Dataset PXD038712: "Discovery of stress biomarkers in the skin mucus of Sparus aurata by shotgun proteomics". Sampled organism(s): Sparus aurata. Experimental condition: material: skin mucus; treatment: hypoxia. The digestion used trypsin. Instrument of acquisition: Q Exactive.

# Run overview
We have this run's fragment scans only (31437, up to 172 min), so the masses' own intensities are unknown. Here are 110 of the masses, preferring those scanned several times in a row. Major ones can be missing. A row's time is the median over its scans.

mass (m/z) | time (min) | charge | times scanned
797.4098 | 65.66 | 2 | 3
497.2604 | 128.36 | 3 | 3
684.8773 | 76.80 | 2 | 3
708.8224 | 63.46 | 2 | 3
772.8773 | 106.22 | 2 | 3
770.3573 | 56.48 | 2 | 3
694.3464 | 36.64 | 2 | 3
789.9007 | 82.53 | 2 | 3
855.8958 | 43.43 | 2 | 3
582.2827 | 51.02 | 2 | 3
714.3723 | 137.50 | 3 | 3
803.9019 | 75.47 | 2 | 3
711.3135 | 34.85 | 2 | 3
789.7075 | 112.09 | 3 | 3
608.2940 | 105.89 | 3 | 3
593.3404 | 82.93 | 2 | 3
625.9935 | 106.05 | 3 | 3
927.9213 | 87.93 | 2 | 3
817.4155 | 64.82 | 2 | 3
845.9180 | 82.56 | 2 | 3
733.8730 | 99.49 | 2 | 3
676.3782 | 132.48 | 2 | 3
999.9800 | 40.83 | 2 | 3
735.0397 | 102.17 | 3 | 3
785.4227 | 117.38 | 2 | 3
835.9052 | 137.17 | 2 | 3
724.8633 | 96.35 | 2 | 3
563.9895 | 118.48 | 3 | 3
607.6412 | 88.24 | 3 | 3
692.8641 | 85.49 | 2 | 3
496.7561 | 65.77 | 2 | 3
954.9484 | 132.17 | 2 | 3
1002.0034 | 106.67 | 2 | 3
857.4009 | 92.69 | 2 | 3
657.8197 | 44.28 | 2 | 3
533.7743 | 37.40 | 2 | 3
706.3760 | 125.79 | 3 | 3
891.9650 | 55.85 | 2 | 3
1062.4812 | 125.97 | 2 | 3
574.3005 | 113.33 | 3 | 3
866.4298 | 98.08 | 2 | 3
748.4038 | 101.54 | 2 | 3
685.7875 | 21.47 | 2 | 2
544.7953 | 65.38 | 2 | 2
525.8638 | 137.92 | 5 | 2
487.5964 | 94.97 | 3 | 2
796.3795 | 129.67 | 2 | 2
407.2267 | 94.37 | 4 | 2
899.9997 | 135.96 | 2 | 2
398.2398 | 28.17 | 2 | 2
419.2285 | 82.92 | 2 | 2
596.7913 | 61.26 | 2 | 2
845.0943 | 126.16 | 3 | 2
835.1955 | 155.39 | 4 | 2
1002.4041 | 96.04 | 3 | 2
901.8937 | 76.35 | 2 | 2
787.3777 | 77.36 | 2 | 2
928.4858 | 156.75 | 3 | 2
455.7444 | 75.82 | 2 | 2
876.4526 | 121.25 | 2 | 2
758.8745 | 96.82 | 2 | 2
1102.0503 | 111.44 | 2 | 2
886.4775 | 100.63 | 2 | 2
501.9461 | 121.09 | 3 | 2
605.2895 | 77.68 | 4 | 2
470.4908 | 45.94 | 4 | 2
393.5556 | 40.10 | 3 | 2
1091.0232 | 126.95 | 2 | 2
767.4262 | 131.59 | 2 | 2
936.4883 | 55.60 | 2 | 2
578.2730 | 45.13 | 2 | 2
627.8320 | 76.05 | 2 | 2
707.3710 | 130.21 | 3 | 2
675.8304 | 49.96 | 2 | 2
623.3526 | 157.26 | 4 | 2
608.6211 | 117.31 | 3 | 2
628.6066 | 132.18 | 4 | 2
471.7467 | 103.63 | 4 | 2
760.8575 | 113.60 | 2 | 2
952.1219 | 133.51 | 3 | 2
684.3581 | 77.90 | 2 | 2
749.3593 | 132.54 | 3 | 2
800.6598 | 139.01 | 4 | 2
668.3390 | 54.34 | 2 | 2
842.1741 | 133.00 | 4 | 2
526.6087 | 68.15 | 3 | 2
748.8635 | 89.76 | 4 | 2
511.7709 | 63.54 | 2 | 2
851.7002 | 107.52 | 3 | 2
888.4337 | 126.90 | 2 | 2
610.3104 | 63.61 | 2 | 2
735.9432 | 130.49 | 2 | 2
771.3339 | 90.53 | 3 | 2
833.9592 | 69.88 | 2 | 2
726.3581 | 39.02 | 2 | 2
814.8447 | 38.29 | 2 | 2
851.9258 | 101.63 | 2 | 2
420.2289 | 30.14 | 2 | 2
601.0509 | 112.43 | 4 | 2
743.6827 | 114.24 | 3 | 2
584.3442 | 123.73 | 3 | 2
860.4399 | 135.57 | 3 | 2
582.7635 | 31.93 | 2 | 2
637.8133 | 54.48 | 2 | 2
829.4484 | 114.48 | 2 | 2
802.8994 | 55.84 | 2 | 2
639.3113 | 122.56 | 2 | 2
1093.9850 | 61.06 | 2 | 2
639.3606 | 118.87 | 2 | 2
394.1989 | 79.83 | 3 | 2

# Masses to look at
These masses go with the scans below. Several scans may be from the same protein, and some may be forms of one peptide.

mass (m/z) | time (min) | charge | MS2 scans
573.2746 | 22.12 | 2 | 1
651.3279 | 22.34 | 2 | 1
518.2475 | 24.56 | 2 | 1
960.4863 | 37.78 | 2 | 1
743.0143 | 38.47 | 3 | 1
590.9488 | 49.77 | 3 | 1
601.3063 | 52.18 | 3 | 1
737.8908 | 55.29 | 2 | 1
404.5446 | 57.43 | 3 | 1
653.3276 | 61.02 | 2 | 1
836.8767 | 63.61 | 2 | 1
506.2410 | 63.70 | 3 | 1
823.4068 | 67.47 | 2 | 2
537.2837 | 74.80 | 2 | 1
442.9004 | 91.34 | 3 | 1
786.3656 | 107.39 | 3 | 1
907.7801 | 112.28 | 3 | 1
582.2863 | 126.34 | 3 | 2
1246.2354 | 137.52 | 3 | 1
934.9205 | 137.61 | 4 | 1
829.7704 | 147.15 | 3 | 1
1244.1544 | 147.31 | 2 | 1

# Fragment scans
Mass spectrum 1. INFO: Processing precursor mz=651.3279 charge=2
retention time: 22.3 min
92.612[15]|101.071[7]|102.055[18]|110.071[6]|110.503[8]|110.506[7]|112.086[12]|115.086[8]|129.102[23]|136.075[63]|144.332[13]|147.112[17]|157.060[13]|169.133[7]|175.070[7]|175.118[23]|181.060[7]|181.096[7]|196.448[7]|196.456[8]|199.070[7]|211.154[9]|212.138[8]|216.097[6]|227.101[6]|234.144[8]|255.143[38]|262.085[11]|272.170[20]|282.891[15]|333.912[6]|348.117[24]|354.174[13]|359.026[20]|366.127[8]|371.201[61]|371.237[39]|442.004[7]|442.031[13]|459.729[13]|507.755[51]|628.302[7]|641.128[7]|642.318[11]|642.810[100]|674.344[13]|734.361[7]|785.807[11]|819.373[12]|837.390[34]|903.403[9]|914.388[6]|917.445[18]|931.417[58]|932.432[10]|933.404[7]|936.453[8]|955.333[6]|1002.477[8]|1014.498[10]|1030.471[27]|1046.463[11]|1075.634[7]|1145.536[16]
Assignments:
- 101.07: imm. Q
- 102.06: imm. E
- 112.09: imm. R-17
- 157.06: internal-SS-18
- 175.07: internal-SS
- 175.12: y1
- 255.14: y2-17
- 272.17: y2
- 354.17: b3-17
- 371.20: b3
- 371.24: y3
- 628.30: b5
- 642.32: parent-18^2+
- 642.81: parent-17^2+
- 674.34: y6
- 914.39: b8-17
- 931.42: b8
- 1002.48: a9
- 1030.47: b9
- 1046.46: y9
- 1145.54: y10
Matches:
* RVDQESSEVPR (prob. 99%)

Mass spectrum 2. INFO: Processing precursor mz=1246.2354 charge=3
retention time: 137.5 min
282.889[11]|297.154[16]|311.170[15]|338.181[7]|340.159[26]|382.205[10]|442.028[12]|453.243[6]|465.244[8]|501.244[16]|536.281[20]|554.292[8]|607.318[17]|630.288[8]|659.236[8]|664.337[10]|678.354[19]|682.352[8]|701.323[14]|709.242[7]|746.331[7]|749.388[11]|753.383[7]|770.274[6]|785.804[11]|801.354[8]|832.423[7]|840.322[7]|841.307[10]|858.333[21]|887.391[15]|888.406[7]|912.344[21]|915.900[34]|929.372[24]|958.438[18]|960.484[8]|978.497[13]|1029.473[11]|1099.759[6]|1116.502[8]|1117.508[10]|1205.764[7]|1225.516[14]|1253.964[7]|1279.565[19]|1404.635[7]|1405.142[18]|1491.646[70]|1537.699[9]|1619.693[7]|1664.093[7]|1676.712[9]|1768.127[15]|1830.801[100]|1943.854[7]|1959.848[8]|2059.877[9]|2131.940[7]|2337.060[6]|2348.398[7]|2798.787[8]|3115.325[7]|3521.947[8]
Assignments:
- 297.15: internal-APQ
- 311.17: internal-APAA
- 338.18: y2
- 340.16: internal-QPGG
- 382.21: internal-PAAAA
- 453.24: internal-PAAAAA
- 465.24: internal-PQAPA
- 501.24: y3
- 536.28: internal-PQAPAA
- 630.29: y4
- 659.24: b6
- 701.32: y5
- 746.33: y12^2+
- 770.27: b7-17
- 801.35: y13-18^2+
- 840.32: b8-18
- 841.31: b8-17
- 858.33: b8
- 887.39: y6
- 912.34: b9-17
- 915.90: y16^2+
- 929.37: b9
- 958.44: y7
- 1029.47: y8
- 1116.50: y9
- 1117.51: y9 iso1
- 1225.52: b12
- 1279.57: y10
- 1404.64: y27^2+
- 1405.14: y27^2+ iso1
- 1491.65: y12
- 1619.69: y13
- 1676.71: y14
- 1830.80: y16
- 2059.88: y18
Matches:
* DAWDNGQAAPQAPAAAAATQPGGQPDYSAAWAEYYR (prob. 90%)

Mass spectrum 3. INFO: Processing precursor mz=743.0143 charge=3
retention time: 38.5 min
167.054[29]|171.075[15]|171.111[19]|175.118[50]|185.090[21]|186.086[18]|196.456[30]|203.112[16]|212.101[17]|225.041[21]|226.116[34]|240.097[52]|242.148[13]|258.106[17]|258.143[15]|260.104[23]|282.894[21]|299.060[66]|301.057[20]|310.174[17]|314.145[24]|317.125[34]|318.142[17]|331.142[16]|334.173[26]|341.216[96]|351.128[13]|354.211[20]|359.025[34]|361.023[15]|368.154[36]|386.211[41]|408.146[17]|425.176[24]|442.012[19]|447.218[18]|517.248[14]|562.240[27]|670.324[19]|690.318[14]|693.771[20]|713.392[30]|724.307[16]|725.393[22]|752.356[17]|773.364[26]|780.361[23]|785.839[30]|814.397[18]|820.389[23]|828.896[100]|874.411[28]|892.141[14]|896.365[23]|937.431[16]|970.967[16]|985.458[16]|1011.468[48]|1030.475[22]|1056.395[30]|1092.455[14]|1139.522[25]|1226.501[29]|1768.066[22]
Assignments:
- 175.12: y1
- 240.10: b2-18
- 258.11: b2
- 314.15: internal-QQG
- 318.14: internal-PGY
- 331.14: internal-QAM
- 368.15: b3-18
- 386.21: y3
- 425.18: b4-18
- 517.25: y4
- 670.32: y12^2+
- 773.36: y7
- 780.36: y14^2+
- 828.90: y15^2+
- 874.41: y8
- 985.46: y18^2+
- 1011.47: y9
- 1139.52: y10
Matches:
* EQQGQPGYTVQHTGQAMPNR (prob. 99%)

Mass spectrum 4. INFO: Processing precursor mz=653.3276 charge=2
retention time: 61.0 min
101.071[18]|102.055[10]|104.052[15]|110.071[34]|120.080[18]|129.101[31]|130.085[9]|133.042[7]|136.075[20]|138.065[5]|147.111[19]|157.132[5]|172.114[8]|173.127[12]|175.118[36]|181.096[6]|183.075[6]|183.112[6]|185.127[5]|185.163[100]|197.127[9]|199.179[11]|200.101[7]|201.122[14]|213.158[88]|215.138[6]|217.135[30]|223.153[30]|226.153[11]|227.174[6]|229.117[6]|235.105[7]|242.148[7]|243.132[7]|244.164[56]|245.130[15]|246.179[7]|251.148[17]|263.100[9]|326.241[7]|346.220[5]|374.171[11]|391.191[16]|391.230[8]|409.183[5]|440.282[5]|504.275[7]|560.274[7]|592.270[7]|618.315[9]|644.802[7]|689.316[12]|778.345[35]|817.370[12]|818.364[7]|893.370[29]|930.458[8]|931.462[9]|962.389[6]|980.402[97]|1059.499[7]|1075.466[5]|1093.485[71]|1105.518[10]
Assignments:
- 102.06: imm. E
- 133.04: imm. C(cam)
- 173.13: internal-LS-28
- 175.12: y1
- 183.11: internal-LS-18
- 185.16: a2
- 199.18: internal-LL-28
- 201.12: internal-LS
- 213.16: b2
- 227.17: internal-LL
- 326.24: b3
- 391.19: y3
- 504.28: y4
- 618.32: y5
- 644.80: parent-17^2+
- 778.35: y6
- 893.37: y7
- 962.39: y8-18
- 980.40: y8
- 1075.47: y9-18
- 1093.49: y9
Matches:
* VLLSDC(cam)NLSER (prob. 99%)

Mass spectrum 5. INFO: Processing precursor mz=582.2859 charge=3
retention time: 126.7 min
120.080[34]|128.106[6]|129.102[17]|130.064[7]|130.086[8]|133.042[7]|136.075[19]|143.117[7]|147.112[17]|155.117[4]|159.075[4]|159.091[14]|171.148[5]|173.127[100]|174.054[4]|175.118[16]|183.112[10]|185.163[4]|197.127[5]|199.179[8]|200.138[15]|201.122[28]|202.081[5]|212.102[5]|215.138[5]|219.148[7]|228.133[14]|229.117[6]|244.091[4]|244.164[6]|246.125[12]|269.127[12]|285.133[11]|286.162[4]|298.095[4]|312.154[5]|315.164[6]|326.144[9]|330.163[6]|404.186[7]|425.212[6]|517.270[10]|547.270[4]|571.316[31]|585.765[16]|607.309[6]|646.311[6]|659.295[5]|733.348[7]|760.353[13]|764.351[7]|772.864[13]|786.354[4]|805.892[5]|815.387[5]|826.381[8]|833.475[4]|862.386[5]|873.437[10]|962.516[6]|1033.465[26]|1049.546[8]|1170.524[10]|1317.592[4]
Assignments:
- 120.08: imm. F
- 133.04: imm. C(cam)
- 173.13: a2
- 175.12: y1
- 183.11: b2-18
- 200.14: internal-IN-28
- 201.12: b2
- 228.13: internal-IN
- 244.09: internal-NE
- 285.13: internal-FH
- 298.10: internal-HC(cam)
- 315.16: b3
- 404.19: y3
- 517.27: y4
- 585.77: y9^2+
- 646.31: y5
- 659.30: y10^2+
- 760.35: y6
- 764.35: y12-17^2+
- 772.86: y12^2+
- 873.44: y7
- 1033.47: y8
- 1170.52: y9
- 1317.59: y10
Matches:
* SINLFHC(cam)LNELNDR (prob. 99%)

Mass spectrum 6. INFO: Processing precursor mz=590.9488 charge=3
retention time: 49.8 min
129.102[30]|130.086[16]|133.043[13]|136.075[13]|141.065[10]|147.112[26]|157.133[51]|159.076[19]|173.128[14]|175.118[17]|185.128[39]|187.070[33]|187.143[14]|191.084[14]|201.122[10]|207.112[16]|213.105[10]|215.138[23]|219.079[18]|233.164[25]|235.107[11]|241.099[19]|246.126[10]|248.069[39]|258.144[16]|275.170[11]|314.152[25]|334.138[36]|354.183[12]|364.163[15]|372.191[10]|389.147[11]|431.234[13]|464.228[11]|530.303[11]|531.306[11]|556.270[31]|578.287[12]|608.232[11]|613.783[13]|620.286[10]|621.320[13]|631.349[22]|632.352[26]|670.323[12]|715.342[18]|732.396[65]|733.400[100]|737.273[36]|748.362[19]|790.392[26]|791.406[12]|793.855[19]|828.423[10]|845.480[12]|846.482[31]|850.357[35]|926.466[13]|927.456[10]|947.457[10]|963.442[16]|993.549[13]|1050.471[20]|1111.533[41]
Assignments:
- 129.10: y1-18
- 130.09: y1-17
- 133.04: imm. C(cam)
- 147.11: y1
- 157.13: a2
- 185.13: b2
- 258.14: y2-17
- 275.17: y2
- 389.15: internal-C(cam)ID
- 464.23: y8^2+
- 556.27: y10^2+
- 613.78: y11^2+
- 620.29: y5
- 670.32: y12^2+
- 790.39: y7
- 793.86: y14^2+
- 927.46: y8
- 1111.53: y10
Matches:
* IASC(cam)IDPSHGLTDEQK (prob. 99%)

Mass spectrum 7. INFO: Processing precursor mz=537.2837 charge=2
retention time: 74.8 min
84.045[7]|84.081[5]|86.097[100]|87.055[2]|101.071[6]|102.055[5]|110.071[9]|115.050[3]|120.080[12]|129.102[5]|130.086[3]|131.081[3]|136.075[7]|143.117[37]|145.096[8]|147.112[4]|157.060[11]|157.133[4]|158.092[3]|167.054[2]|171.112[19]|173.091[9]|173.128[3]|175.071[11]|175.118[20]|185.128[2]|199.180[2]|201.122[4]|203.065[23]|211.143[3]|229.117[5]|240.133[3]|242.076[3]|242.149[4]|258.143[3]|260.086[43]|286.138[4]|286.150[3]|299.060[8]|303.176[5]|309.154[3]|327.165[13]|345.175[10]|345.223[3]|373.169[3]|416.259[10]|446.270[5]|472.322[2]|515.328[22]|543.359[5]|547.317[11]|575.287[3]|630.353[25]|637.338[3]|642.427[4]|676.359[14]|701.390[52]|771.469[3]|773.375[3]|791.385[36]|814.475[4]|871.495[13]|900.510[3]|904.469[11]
Assignments:
- 84.05: imm. Q-17
- 86.10: imm. L/I
- 101.07: imm. Q
- 143.12: internal-GL-28
- 157.13: internal-LA-28
- 158.09: y1-17
- 171.11: internal-GL
- 175.07: a2
- 175.12: y1
- 185.13: internal-LA
- 203.07: b2
- 242.08: b3-18
- 242.15: internal-LQ
- 260.09: b3
- 286.14: internal-DGL
- 286.15: y2-17
- 303.18: y2
- 345.18: a4
- 373.17: b4
- 416.26: y3
- 515.33: y4
- 630.35: y5
- 701.39: y6
- 814.48: y7
- 871.50: y8
Matches:
* SDGLADVLQR (prob. 99%)

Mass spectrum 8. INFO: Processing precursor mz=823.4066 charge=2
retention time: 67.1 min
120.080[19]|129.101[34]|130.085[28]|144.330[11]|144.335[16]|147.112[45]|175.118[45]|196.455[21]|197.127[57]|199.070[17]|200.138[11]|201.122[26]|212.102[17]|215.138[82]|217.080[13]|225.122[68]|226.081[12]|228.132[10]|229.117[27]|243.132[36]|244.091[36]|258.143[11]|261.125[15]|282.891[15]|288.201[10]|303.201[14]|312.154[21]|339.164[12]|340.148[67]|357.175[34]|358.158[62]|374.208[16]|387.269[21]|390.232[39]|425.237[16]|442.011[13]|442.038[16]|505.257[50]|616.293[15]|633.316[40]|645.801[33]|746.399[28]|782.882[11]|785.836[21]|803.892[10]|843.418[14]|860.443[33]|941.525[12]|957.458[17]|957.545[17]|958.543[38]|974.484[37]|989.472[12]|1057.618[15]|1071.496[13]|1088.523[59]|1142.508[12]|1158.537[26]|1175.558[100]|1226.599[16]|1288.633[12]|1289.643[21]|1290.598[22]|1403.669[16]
Assignments:
- 129.10: y1-18
- 130.09: y1-17
- 147.11: y1
- 200.14: internal-NL-28
- 201.12: internal-LS
- 215.14: a2
- 225.12: b2-18
- 228.13: internal-NL
- 229.12: internal-LD
- 243.13: b2
- 244.09: internal-QD
- 303.20: y3
- 340.15: b3-18
- 357.18: internal-LQD
- 358.16: b3
- 390.23: y4
- 505.26: y5
- 616.29: y6-17
- 633.32: y6
- 746.40: y7
- 843.42: y8-17
- 860.44: y8
- 957.46: y9-17
- 974.48: y9
- 1071.50: y10-17
- 1088.52: y10
- 1158.54: y11-17
- 1175.56: y11
- 1288.63: y12
- 1403.67: y13
Matches:
* ELDLSNNNLQDSGVK (prob. 50%)
* EIDLSNNNLQDSGVK (prob. 50%)

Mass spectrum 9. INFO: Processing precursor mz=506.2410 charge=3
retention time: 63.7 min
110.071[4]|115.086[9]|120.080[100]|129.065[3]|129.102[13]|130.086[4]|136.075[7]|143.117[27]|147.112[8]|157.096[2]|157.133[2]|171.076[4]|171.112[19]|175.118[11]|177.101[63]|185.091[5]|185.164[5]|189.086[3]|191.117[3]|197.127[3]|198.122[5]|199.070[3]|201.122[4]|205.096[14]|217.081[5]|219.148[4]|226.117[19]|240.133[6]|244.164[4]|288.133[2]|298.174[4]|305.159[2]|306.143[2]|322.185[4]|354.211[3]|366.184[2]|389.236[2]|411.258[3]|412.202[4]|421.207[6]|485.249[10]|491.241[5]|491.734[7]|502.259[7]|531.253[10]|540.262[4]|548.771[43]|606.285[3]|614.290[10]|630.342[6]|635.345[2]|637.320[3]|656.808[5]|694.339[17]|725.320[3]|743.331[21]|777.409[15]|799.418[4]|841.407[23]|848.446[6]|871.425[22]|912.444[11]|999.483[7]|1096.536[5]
Assignments:
- 120.08: imm. F
- 136.08: imm. Y
- 175.12: y1
- 177.10: a2
- 189.09: internal-TD-28
- 198.12: internal-PQ-28
- 199.07: internal-TD-18
- 205.10: b2
- 217.08: internal-TD
- 226.12: internal-PQ
- 288.13: b3-18
- 305.16: y2-17
- 306.14: b3
- 322.19: y2
- 354.21: internal-PQK
- 485.25: y3
- 491.24: y7-18^2+
- 491.73: y7-17^2+
- 540.26: y8-17^2+
- 548.77: y8^2+
- 606.29: y9^2+
- 614.29: y4
- 656.81: y10^2+
- 725.32: y5-18
- 743.33: y5
- 871.43: y6
- 999.48: y7
- 1096.54: y8
Matches:
* GFTDPQKEEYFR (prob. 99%)

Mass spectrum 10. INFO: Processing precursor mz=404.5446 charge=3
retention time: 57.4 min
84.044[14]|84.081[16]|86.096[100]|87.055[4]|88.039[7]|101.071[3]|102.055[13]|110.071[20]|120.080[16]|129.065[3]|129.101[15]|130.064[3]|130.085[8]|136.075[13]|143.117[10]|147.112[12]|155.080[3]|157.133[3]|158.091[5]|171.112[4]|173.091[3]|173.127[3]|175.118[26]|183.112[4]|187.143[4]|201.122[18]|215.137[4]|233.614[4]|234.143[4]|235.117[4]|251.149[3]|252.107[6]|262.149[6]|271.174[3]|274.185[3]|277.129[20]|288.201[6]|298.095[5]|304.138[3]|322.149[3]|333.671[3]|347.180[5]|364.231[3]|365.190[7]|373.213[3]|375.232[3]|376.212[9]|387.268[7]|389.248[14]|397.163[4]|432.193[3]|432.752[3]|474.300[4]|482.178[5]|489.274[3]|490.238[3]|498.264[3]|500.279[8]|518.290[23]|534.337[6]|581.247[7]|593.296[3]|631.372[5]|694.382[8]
Assignments:
- 84.04: imm. E-18
- 86.10: imm. L/I
- 102.06: imm. E
- 110.07: imm. H
- 158.09: y1-17
- 175.12: y1
- 187.14: internal-TL-28
- 215.14: internal-TL
- 235.12: internal-PH
- 271.17: y2-17
- 288.20: y2
- 298.10: internal-HC(cam)
- 304.14: b3-18
- 322.15: b3
- 389.25: y3
- 397.16: internal-HC(cam)V
- 482.18: b4
- 500.28: y4-18
- 518.29: y4
- 581.25: b5
- 631.37: y5
Matches:
* SPHC(cam)VLETLR (prob. 50%)
* SPHC(cam)VLETIR (prob. 50%)

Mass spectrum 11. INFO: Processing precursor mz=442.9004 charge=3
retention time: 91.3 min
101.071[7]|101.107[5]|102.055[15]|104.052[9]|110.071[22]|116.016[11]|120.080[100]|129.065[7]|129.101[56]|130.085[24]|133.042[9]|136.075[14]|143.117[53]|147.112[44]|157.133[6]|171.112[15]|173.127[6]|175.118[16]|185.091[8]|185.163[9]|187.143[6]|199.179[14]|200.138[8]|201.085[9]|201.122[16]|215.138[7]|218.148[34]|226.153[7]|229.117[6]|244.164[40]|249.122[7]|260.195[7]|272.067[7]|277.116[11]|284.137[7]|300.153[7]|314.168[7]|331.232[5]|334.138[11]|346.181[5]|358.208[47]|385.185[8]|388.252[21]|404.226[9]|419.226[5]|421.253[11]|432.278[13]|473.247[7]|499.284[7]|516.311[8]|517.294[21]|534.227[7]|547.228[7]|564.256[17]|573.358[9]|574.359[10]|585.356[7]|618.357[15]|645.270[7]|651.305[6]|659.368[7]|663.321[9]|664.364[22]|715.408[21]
Assignments:
- 101.07: imm. Q
- 101.11: a1
- 102.06: imm. E
- 120.08: imm. F
- 129.10: y1-18
- 130.09: y1-17
- 133.04: imm. C(cam)
- 147.11: y1
- 200.14: y2-18
- 201.12: y2-17
- 218.15: y2
- 300.15: internal-EGI
- 331.23: y3
- 334.14: internal-FEG
- 388.25: y4
- 404.23: b3
- 499.28: y5-18
- 517.29: y5
- 547.23: b4-17
- 564.26: b4
- 663.32: b5
- 664.36: y6
Matches:
* KFQC(cam)VFEGIAK (prob. 99%)

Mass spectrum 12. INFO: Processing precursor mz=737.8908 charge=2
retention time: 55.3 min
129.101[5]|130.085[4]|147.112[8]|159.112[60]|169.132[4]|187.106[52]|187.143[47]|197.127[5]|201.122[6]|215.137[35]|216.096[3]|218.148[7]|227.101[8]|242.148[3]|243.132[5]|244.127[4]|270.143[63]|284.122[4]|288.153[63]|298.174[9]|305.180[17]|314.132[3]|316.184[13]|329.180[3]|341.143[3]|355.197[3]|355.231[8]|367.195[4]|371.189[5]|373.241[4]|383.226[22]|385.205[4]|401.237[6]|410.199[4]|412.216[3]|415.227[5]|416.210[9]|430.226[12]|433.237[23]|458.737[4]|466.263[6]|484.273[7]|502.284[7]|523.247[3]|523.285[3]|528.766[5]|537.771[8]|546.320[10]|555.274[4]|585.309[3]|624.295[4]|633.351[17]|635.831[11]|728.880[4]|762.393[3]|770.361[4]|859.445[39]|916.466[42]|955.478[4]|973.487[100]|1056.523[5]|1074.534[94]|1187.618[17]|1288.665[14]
Assignments:
- 129.10: y1-18
- 130.09: y1-17
- 147.11: y1
- 159.11: a2
- 187.11: b2
- 187.14: internal-TL-28
- 197.13: internal-TL-18
- 201.12: y2-17
- 215.14: internal-TL
- 216.10: internal-QS
- 218.15: y2
- 227.10: internal-PE
- 242.15: internal-IQ
- 270.14: b3-18
- 284.12: internal-GPE
- 288.15: b3
- 298.17: internal-TLT-18
- 305.18: y3
- 314.13: internal-PES
- 316.18: internal-TLT
- 329.18: internal-SIQ
- 341.14: internal-GGPE
- 373.24: a4
- 383.23: b4-18
- 401.24: b4
- 415.23: y4-18
- 416.21: y4-17
- 430.23: y8^2+
- 433.24: y4
- 458.74: y9^2+
- 484.27: b5-18
- 502.28: b5
- 528.77: y11-18^2+
- 537.77: y11^2+
- 546.32: y5
- 555.27: internal-PESIQ
- 585.31: y12-18^2+
- 633.35: y6
- 635.83: y13-18^2+
- 728.88: parent-18^2+
- 762.39: y7
- 859.45: y8
- 916.47: y9
- 955.48: y10-18
- 973.49: y10
- 1056.52: y11-18
- 1074.53: y11
- 1187.62: y12
- 1288.67: y13
Matches:
* SVTLTGGPESIQSAK (prob. 99%)

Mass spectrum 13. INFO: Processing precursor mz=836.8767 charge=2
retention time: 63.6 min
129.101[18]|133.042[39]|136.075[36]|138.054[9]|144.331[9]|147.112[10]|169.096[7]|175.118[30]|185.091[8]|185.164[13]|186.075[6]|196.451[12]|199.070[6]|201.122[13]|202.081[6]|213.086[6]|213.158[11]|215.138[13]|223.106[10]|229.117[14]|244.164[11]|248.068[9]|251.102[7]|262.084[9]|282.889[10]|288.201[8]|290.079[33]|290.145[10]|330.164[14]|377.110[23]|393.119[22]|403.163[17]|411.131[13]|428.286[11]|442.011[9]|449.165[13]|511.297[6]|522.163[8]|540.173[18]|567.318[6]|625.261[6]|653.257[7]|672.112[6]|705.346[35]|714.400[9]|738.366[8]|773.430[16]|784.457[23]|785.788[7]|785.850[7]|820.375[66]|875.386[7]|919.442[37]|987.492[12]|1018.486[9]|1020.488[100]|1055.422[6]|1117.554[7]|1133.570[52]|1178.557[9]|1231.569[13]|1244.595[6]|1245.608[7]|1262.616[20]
Assignments:
- 133.04: imm. C(cam)
- 136.08: imm. Y
- 175.12: y1
- 201.12: internal-TV
- 215.14: internal-LT
- 223.11: a2
- 248.07: internal-SC(cam)
- 251.10: b2
- 262.08: internal-C(cam)E-28
- 290.08: internal-C(cam)E
- 290.15: y2
- 377.11: internal-SC(cam)E
- 393.12: b3-18
- 403.16: internal-C(cam)EL
- 411.13: b3
- 522.16: b4-18
- 540.17: b4
- 625.26: a5
- 653.26: b5
- 705.35: y6
- 820.38: y7
- 919.44: y8
- 1020.49: y9
- 1133.57: y10
- 1244.60: y11-18
- 1245.61: y11-18 iso1
- 1262.62: y11
Matches:
* YSC(cam)ELTVDTNTVDR (prob. 99%)

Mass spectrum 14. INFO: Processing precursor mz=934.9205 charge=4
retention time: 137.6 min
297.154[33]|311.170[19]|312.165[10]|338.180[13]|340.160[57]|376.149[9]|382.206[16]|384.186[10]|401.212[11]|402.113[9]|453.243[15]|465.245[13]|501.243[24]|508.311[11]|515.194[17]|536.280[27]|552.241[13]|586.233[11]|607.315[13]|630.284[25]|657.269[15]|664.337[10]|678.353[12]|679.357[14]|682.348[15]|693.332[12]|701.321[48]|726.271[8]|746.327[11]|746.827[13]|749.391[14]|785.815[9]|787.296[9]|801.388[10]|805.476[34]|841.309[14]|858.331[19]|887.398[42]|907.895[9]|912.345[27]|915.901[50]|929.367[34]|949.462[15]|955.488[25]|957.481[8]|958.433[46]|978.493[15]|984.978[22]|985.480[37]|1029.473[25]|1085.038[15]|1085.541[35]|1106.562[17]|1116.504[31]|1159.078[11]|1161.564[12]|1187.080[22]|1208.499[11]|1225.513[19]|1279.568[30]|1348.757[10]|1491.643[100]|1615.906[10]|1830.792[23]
Same neutral mass as scan 2, at another charge and at about the same time. Recurring here: scan 2's y7, y8, y9, y10, y12, y12^2+, y16 and y16^2+.
Assignments:
- 297.15: internal-APQ
- 311.17: internal-APAA
- 338.18: y2
- 340.16: internal-QPGG
- 376.15: internal-PDY
- 382.21: internal-PAAAA
- 384.19: internal-TQPG
- 453.24: internal-PAAAAA
- 465.25: internal-PQAPA
- 501.24: y3
- 536.28: internal-PQAPAA
- 552.24: internal-PGGQPD
- 630.28: y4
- 701.32: y5
- 746.33: y12^2+
- 746.83: y12^2+ iso1
- 787.30: b7
- 841.31: b8-17
- 858.33: b8
- 887.40: y6
- 912.35: b9-17
- 915.90: y16^2+
- 929.37: b9
- 958.43: y7
- 1029.47: y8
- 1116.50: y9
- 1208.50: b12-17
- 1225.51: b12
- 1279.57: y10
- 1491.64: y12
- 1830.79: y16
Matches:
* DAWDNGQAAPQAPAAAAATQPGGQPDYSAAWAEYYR (prob. 90%)

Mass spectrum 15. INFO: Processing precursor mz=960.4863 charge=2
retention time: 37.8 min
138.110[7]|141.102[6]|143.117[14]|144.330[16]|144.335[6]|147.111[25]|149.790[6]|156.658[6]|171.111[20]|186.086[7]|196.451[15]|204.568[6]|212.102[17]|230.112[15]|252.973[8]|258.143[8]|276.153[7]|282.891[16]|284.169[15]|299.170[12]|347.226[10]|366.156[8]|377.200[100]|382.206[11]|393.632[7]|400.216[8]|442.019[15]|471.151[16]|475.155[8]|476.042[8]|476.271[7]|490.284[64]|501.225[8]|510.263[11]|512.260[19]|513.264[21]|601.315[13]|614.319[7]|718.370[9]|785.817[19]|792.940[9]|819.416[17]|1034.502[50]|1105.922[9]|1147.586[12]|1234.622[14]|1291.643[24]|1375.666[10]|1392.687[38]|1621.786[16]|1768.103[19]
Assignments:
- 143.12: a2
- 147.11: y1
- 171.11: b2
- 258.14: internal-GSI
- 299.17: b3
- 347.23: y3
- 382.21: b4-18
- 400.22: b4
- 476.27: y4
- 510.26: b5-18
- 718.37: y6
- 819.42: y7
- 1034.50: y9
- 1147.59: y10
- 1234.62: y11
- 1291.64: y12
- 1375.67: y13-17
- 1392.69: y13
- 1621.79: y15
Matches:
* GLQTQTGSISQTNQETVK (prob. 99%)

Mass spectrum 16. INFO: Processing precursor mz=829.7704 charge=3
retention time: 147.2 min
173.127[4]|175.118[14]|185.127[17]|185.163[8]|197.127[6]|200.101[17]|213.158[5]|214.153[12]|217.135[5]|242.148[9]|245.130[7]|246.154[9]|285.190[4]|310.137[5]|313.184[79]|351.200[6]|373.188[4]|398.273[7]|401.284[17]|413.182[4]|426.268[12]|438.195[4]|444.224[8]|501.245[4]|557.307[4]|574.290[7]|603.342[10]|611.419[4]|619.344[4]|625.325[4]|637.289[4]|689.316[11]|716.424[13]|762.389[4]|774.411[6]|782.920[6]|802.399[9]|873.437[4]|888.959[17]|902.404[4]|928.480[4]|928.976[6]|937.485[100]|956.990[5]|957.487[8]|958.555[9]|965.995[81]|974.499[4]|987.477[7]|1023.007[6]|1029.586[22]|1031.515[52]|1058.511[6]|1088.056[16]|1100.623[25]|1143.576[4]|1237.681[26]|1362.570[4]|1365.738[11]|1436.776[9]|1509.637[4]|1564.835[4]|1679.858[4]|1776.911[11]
Assignments:
- 175.12: y1
- 185.13: b2
- 200.10: internal-AQ
- 214.15: internal-QI-28
- 217.14: internal-IM-28
- 242.15: internal-QI
- 245.13: internal-IM
- 285.19: a3
- 310.14: internal-PPD
- 313.18: b3
- 373.19: internal-QIM
- 398.27: a4
- 401.28: y3
- 426.27: b4
- 438.20: internal-PPDQ
- 444.22: internal-AQIM
- 557.31: b5
- 603.34: y5
- 619.34: y11^2+
- 637.29: internal-PPDQAQ
- 716.42: y6
- 774.41: y14-17^2+
- 782.92: y14^2+
- 888.96: y16^2+
- 928.48: y17-18^2+
- 928.98: y17-17^2+
- 937.49: y17^2+
- 956.99: y18-18^2+
- 957.49: y18-17^2+
- 958.56: y8
- 966.00: y18^2+
- 1023.01: y19-17^2+
- 1029.59: y9
- 1031.52: y19^2+
- 1088.06: y20^2+
- 1100.62: y10
- 1143.58: y21-17^2+
- 1237.68: y11
- 1365.74: y12
- 1436.78: y13
- 1564.84: y14
- 1679.86: y15
- 1776.91: y16
Matches:
* IAQIMGPPDQAQHAAEIISDLLR (prob. 99%)

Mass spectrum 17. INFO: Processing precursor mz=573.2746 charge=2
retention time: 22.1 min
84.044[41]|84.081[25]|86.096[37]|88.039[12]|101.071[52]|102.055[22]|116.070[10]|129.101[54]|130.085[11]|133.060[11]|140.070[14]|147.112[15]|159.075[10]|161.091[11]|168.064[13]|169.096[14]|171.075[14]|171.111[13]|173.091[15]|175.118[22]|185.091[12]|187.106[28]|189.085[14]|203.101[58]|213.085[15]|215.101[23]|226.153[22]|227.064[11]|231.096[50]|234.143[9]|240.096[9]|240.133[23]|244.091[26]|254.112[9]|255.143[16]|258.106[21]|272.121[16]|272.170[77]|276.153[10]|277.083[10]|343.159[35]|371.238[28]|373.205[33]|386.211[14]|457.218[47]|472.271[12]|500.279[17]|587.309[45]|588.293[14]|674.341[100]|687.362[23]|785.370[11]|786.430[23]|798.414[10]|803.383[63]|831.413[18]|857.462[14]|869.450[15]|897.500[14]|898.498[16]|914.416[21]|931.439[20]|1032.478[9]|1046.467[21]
Compared with scan 1, this peptide measures about 156.11 Da lighter. The peaks in common include scan 1's y1, y2, y3, y6 and y9. Moved by the same mass: scan 1's b3 to 215.10 (b2 here).
Assignments:
- 84.04: imm. E-18
- 88.04: imm. D
- 101.07: imm. Q
- 102.06: imm. E
- 175.12: y1
- 187.11: a2
- 215.10: b2
- 255.14: y2-17
- 272.17: y2
- 343.16: b3
- 371.24: y3
- 457.22: y8-18^2+
- 500.28: y4
- 587.31: y5
- 674.34: y6
- 785.37: y7-18
- 803.38: y7
- 914.42: y8-17
- 931.44: y8
- 1046.47: y9
Matches:
* VDQESSEVPR (prob. 99%)

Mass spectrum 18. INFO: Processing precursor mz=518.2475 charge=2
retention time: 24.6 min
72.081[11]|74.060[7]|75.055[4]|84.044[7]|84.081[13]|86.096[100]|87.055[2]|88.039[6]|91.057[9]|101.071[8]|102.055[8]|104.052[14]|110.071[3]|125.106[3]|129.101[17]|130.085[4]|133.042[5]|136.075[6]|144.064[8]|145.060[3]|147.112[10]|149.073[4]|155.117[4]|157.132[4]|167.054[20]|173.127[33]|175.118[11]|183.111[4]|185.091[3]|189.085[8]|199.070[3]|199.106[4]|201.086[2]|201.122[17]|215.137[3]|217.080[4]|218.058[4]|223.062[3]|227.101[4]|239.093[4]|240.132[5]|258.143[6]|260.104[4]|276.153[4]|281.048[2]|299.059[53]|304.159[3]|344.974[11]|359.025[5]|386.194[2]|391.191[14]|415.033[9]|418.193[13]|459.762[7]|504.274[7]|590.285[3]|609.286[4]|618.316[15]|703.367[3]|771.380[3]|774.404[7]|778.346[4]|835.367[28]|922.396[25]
Assignments:
- 84.04: imm. E-18
- 86.10: imm. L/I
- 87.06: imm. N
- 102.06: imm. E
- 133.04: imm. C(cam)
- 145.06: internal-SG
- 173.13: a2
- 175.12: y1
- 183.11: b2-18
- 189.09: internal-SE-28
- 199.07: internal-SE-18
- 201.12: b2
- 217.08: internal-SE
- 218.06: internal-GC(cam)
- 240.13: b3-18
- 258.14: b3
- 304.16: y2
- 391.19: y3
- 504.27: y4
- 618.32: y5
- 778.35: y6
- 835.37: y7
- 922.40: y8
Matches:
* LSGC(cam)NLSER (prob. 99%)

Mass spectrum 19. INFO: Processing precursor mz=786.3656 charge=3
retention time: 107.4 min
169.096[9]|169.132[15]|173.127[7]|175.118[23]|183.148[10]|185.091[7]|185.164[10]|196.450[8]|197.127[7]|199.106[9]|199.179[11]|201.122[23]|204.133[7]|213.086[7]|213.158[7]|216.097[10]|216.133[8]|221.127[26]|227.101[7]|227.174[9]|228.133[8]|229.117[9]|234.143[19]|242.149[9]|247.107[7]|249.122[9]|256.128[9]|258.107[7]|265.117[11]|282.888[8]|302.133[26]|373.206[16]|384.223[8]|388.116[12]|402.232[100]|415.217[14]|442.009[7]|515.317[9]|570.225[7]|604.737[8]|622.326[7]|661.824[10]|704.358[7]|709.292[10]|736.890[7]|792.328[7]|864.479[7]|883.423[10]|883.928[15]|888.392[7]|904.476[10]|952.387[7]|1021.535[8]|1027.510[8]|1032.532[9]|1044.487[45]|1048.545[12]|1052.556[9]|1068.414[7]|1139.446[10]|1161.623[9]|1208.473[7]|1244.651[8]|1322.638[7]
Assignments:
- 216.10: internal-GAS
- 216.13: y2-18
- 234.14: y2
- 256.13: internal-PAS
- 384.22: y4-18
- 402.23: y4
- 515.32: y5
- 570.23: b13^2+
- 604.74: b14-18^2+
- 904.48: y8
- 1032.53: y9
- 1068.41: b12
- 1139.45: b13
- 1208.47: b14-18
Matches:
* NGPGFHGDGDGGASVQEM(ox)LIPASK (prob. 90%)

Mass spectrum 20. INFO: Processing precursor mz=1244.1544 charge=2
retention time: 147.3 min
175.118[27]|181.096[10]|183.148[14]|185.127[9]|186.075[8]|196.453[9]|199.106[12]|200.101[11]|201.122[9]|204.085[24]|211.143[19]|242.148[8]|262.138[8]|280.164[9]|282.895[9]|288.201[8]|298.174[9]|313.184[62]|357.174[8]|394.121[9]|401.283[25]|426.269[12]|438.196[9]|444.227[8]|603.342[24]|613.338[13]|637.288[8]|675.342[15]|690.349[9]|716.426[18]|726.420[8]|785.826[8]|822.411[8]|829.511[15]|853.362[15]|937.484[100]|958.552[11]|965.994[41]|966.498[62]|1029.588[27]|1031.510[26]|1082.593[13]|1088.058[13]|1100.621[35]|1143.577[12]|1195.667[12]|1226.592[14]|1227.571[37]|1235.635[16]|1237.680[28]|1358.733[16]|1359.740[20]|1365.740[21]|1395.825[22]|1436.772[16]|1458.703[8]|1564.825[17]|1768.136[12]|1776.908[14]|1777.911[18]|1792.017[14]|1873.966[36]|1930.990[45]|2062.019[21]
The same neutral mass as scan 16, at another charge and at about the same time. Shared peaks include that scan's y12, y13, y14, y16, y17^2+, y18^2+, y19^2+ and y20^2+.
Assignments:
- 175.12: y1
- 185.13: b2
- 200.10: internal-AQ
- 201.12: internal-IS
- 242.15: internal-QI
- 288.20: y2
- 313.18: b3
- 401.28: y3
- 426.27: b4
- 438.20: internal-PPDQ
- 444.23: internal-AQIM
- 603.34: y5
- 637.29: internal-PPDQAQ
- 716.43: y6
- 829.51: y7
- 937.48: y17^2+
- 958.55: y8
- 965.99: y18^2+
- 966.50: y18^2+ iso1
- 1029.59: y9
- 1031.51: y19^2+
- 1088.06: y20^2+
- 1100.62: y10
- 1143.58: y21-17^2+
- 1235.64: parent-17^2+
- 1237.68: y11
- 1365.74: y12
- 1436.77: y13
- 1458.70: b14
- 1564.83: y14
- 1776.91: y16
- 1777.91: y16 iso1
- 1873.97: y17
- 1930.99: y18
- 2062.02: y19
Matches:
* IAQIMGPPDQAQHAAEIISDLLR (prob. 99%)

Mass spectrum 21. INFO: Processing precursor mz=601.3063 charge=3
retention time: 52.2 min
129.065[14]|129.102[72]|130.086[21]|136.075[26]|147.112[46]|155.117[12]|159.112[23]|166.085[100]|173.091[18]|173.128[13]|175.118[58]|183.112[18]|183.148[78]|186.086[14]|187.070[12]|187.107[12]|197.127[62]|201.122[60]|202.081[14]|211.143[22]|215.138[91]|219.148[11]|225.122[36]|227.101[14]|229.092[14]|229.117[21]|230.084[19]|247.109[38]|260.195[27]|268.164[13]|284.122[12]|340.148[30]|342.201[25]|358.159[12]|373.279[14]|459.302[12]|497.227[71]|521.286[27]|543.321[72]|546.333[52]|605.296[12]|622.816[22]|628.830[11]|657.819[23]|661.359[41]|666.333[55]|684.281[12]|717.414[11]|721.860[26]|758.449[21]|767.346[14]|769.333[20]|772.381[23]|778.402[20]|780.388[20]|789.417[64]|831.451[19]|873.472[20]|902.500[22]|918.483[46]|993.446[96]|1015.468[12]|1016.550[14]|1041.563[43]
Assignments:
- 175.12: y1
- 215.14: a2
- 225.12: b2-18
- 340.15: b3-18
- 342.20: internal-LDL
- 358.16: b3
- 459.30: y4
- 546.33: y5
- 622.82: y11^2+
- 657.82: y12-17^2+
- 661.36: y6
- 666.33: y12^2+
- 769.33: b7-17
- 780.39: y14^2+
- 789.42: y7
- 902.50: y8
- 1016.55: y9
Matches:
* ELDLSNNNLQDSGVKR (prob. 99%)

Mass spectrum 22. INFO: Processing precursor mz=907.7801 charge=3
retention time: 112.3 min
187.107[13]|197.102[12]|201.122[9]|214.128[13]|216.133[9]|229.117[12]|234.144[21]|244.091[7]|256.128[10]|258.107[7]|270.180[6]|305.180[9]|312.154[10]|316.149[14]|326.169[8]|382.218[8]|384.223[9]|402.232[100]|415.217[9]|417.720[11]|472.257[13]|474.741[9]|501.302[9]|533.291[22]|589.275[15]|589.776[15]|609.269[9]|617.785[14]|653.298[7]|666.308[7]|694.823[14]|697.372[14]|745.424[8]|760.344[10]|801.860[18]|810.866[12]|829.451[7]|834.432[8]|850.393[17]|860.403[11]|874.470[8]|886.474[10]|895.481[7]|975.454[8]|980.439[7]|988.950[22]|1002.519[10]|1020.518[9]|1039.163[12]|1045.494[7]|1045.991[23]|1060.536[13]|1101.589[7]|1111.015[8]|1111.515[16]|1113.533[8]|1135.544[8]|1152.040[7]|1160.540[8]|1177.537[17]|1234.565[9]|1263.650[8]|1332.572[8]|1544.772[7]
Assignments:
- 197.10: b2-17
- 201.12: internal-TV
- 214.13: b2
- 216.13: y2-18
- 234.14: y2
- 256.13: internal-PAS
- 258.11: internal-QE
- 305.18: y3
- 382.22: b4
- 384.22: y4-18
- 402.23: y4
- 417.72: b8^2+
- 474.74: b9^2+
- 501.30: y5
- 589.28: b11^2+
- 589.78: b11^2+ iso1
- 609.27: b12-17^2+
- 617.79: b12^2+
- 666.31: b13^2+
- 694.82: b14^2+
- 697.37: b7
- 745.42: y7
- 760.34: b15^2+
- 801.86: b16-18^2+
- 810.87: b16^2+
- 834.43: b8
- 860.40: b17^2+
- 874.47: y8
- 980.44: b19-17^2+
- 988.95: b19^2+
- 1002.52: y9
- 1045.49: b20^2+
- 1101.59: y10
- 1111.02: b21^2+
- 1111.52: b21^2+ iso1
- 1152.04: b22-17^2+
- 1160.54: b22^2+
- 1177.54: b11
- 1234.57: b12
- 1544.77: y15
Matches:
* GRPAPAFHNNDGPGMTVQEIMVPASK (prob. 99%)

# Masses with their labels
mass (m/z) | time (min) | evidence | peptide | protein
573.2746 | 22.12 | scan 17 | VDQESSEVPR | B30.2/SPRY domain-containing protein (A0A671XAB5)
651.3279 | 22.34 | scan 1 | RVDQESSEVPR | B30.2/SPRY domain-containing protein (A0A671XAB5)
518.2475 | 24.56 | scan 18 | LSGC(cam)NLSER | B30.2/SPRY domain-containing protein (A0A671XAB5)
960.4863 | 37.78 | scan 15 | GLQTQTGSISQTNQETVK | a variant or close relative of B30.2/SPRY domain-containing protein (A0A671XAB5)
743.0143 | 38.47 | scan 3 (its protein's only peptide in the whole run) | EQQGQPGYTVQHTGQAMPNR | smarcc1b (rests on one peptide)
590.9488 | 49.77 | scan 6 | IASC(cam)IDPSHGLTDEQK | ACAD8
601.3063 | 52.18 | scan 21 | ELDLSNNNLQDSGVKR | B30.2/SPRY domain-containing protein (A0A671XAB5)
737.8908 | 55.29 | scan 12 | SVTLTGGPESIQSAK | FUBP1
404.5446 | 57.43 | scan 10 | SPHC(cam)VLETLR (I or L uncertain) | B30.2/SPRY domain-containing protein (A0A671XAB5)
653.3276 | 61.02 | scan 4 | VLLSDC(cam)NLSER | a variant or close relative of B30.2/SPRY domain-containing protein (A0A671XAB5)
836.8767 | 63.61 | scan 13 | YSC(cam)ELTVDTNTVDR | a variant or close relative of B30.2/SPRY domain-containing protein (A0A671XAB5)
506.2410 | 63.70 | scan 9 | GFTDPQKEEYFR | B30.2/SPRY domain-containing protein (A0A671XAB5)
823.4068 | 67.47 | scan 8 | ELDLSNNNLQDSGVK (I or L uncertain) | B30.2/SPRY domain-containing protein (A0A671XAB5)
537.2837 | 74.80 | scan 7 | SDGLADVLQR | Far upstream element-binding protein 3-like (A0A671TP45)
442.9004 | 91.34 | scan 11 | KFQC(cam)VFEGIAK | B30.2/SPRY domain-containing protein (A0A671XAB5)
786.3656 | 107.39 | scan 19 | NGPGFHGDGDGGASVQEM(ox)LIPASK | Far upstream element-binding protein 3-like (A0A671TP45)
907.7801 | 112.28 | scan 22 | GRPAPAFHNNDGPGMTVQEIMVPASK | FUBP1
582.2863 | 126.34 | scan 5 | SINLFHC(cam)LNELNDR | a variant or close relative of B30.2/SPRY domain-containing protein (A0A671XAB5)
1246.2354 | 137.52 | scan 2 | DAWDNGQAAPQAPAAAAATQPGGQPDYSAAWAEYYR | FUBP1
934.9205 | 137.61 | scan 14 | DAWDNGQAAPQAPAAAAATQPGGQPDYSAAWAEYYR | FUBP1
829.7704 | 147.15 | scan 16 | IAQIMGPPDQAQHAAEIISDLLR | FUBP1
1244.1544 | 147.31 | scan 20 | IAQIMGPPDQAQHAAEIISDLLR | FUBP1

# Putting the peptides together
- Scans 1, 4, 5, 8, 9, 10, 11, 13, 15, 17, 18 and 21: 12 peptides of B30.2/SPRY domain-containing protein (A0A671XAB5) or of its close relatives.
- Scans 2, 12, 14, 16, 20 and 22: 4 peptides of Far upstream element (FUSE) binding protein 1 (FUBP1, A0A671VBB2). These scans cover residues 162-176, 186-211, 340-362 and 637-672 of its 696 residues.
- Scans 7 and 19: 2 peptides of Far upstream element-binding protein 3-like (LOC115581238, A0A671TP45). These scans cover residues 19-28 and 154-177 of its 562 residues.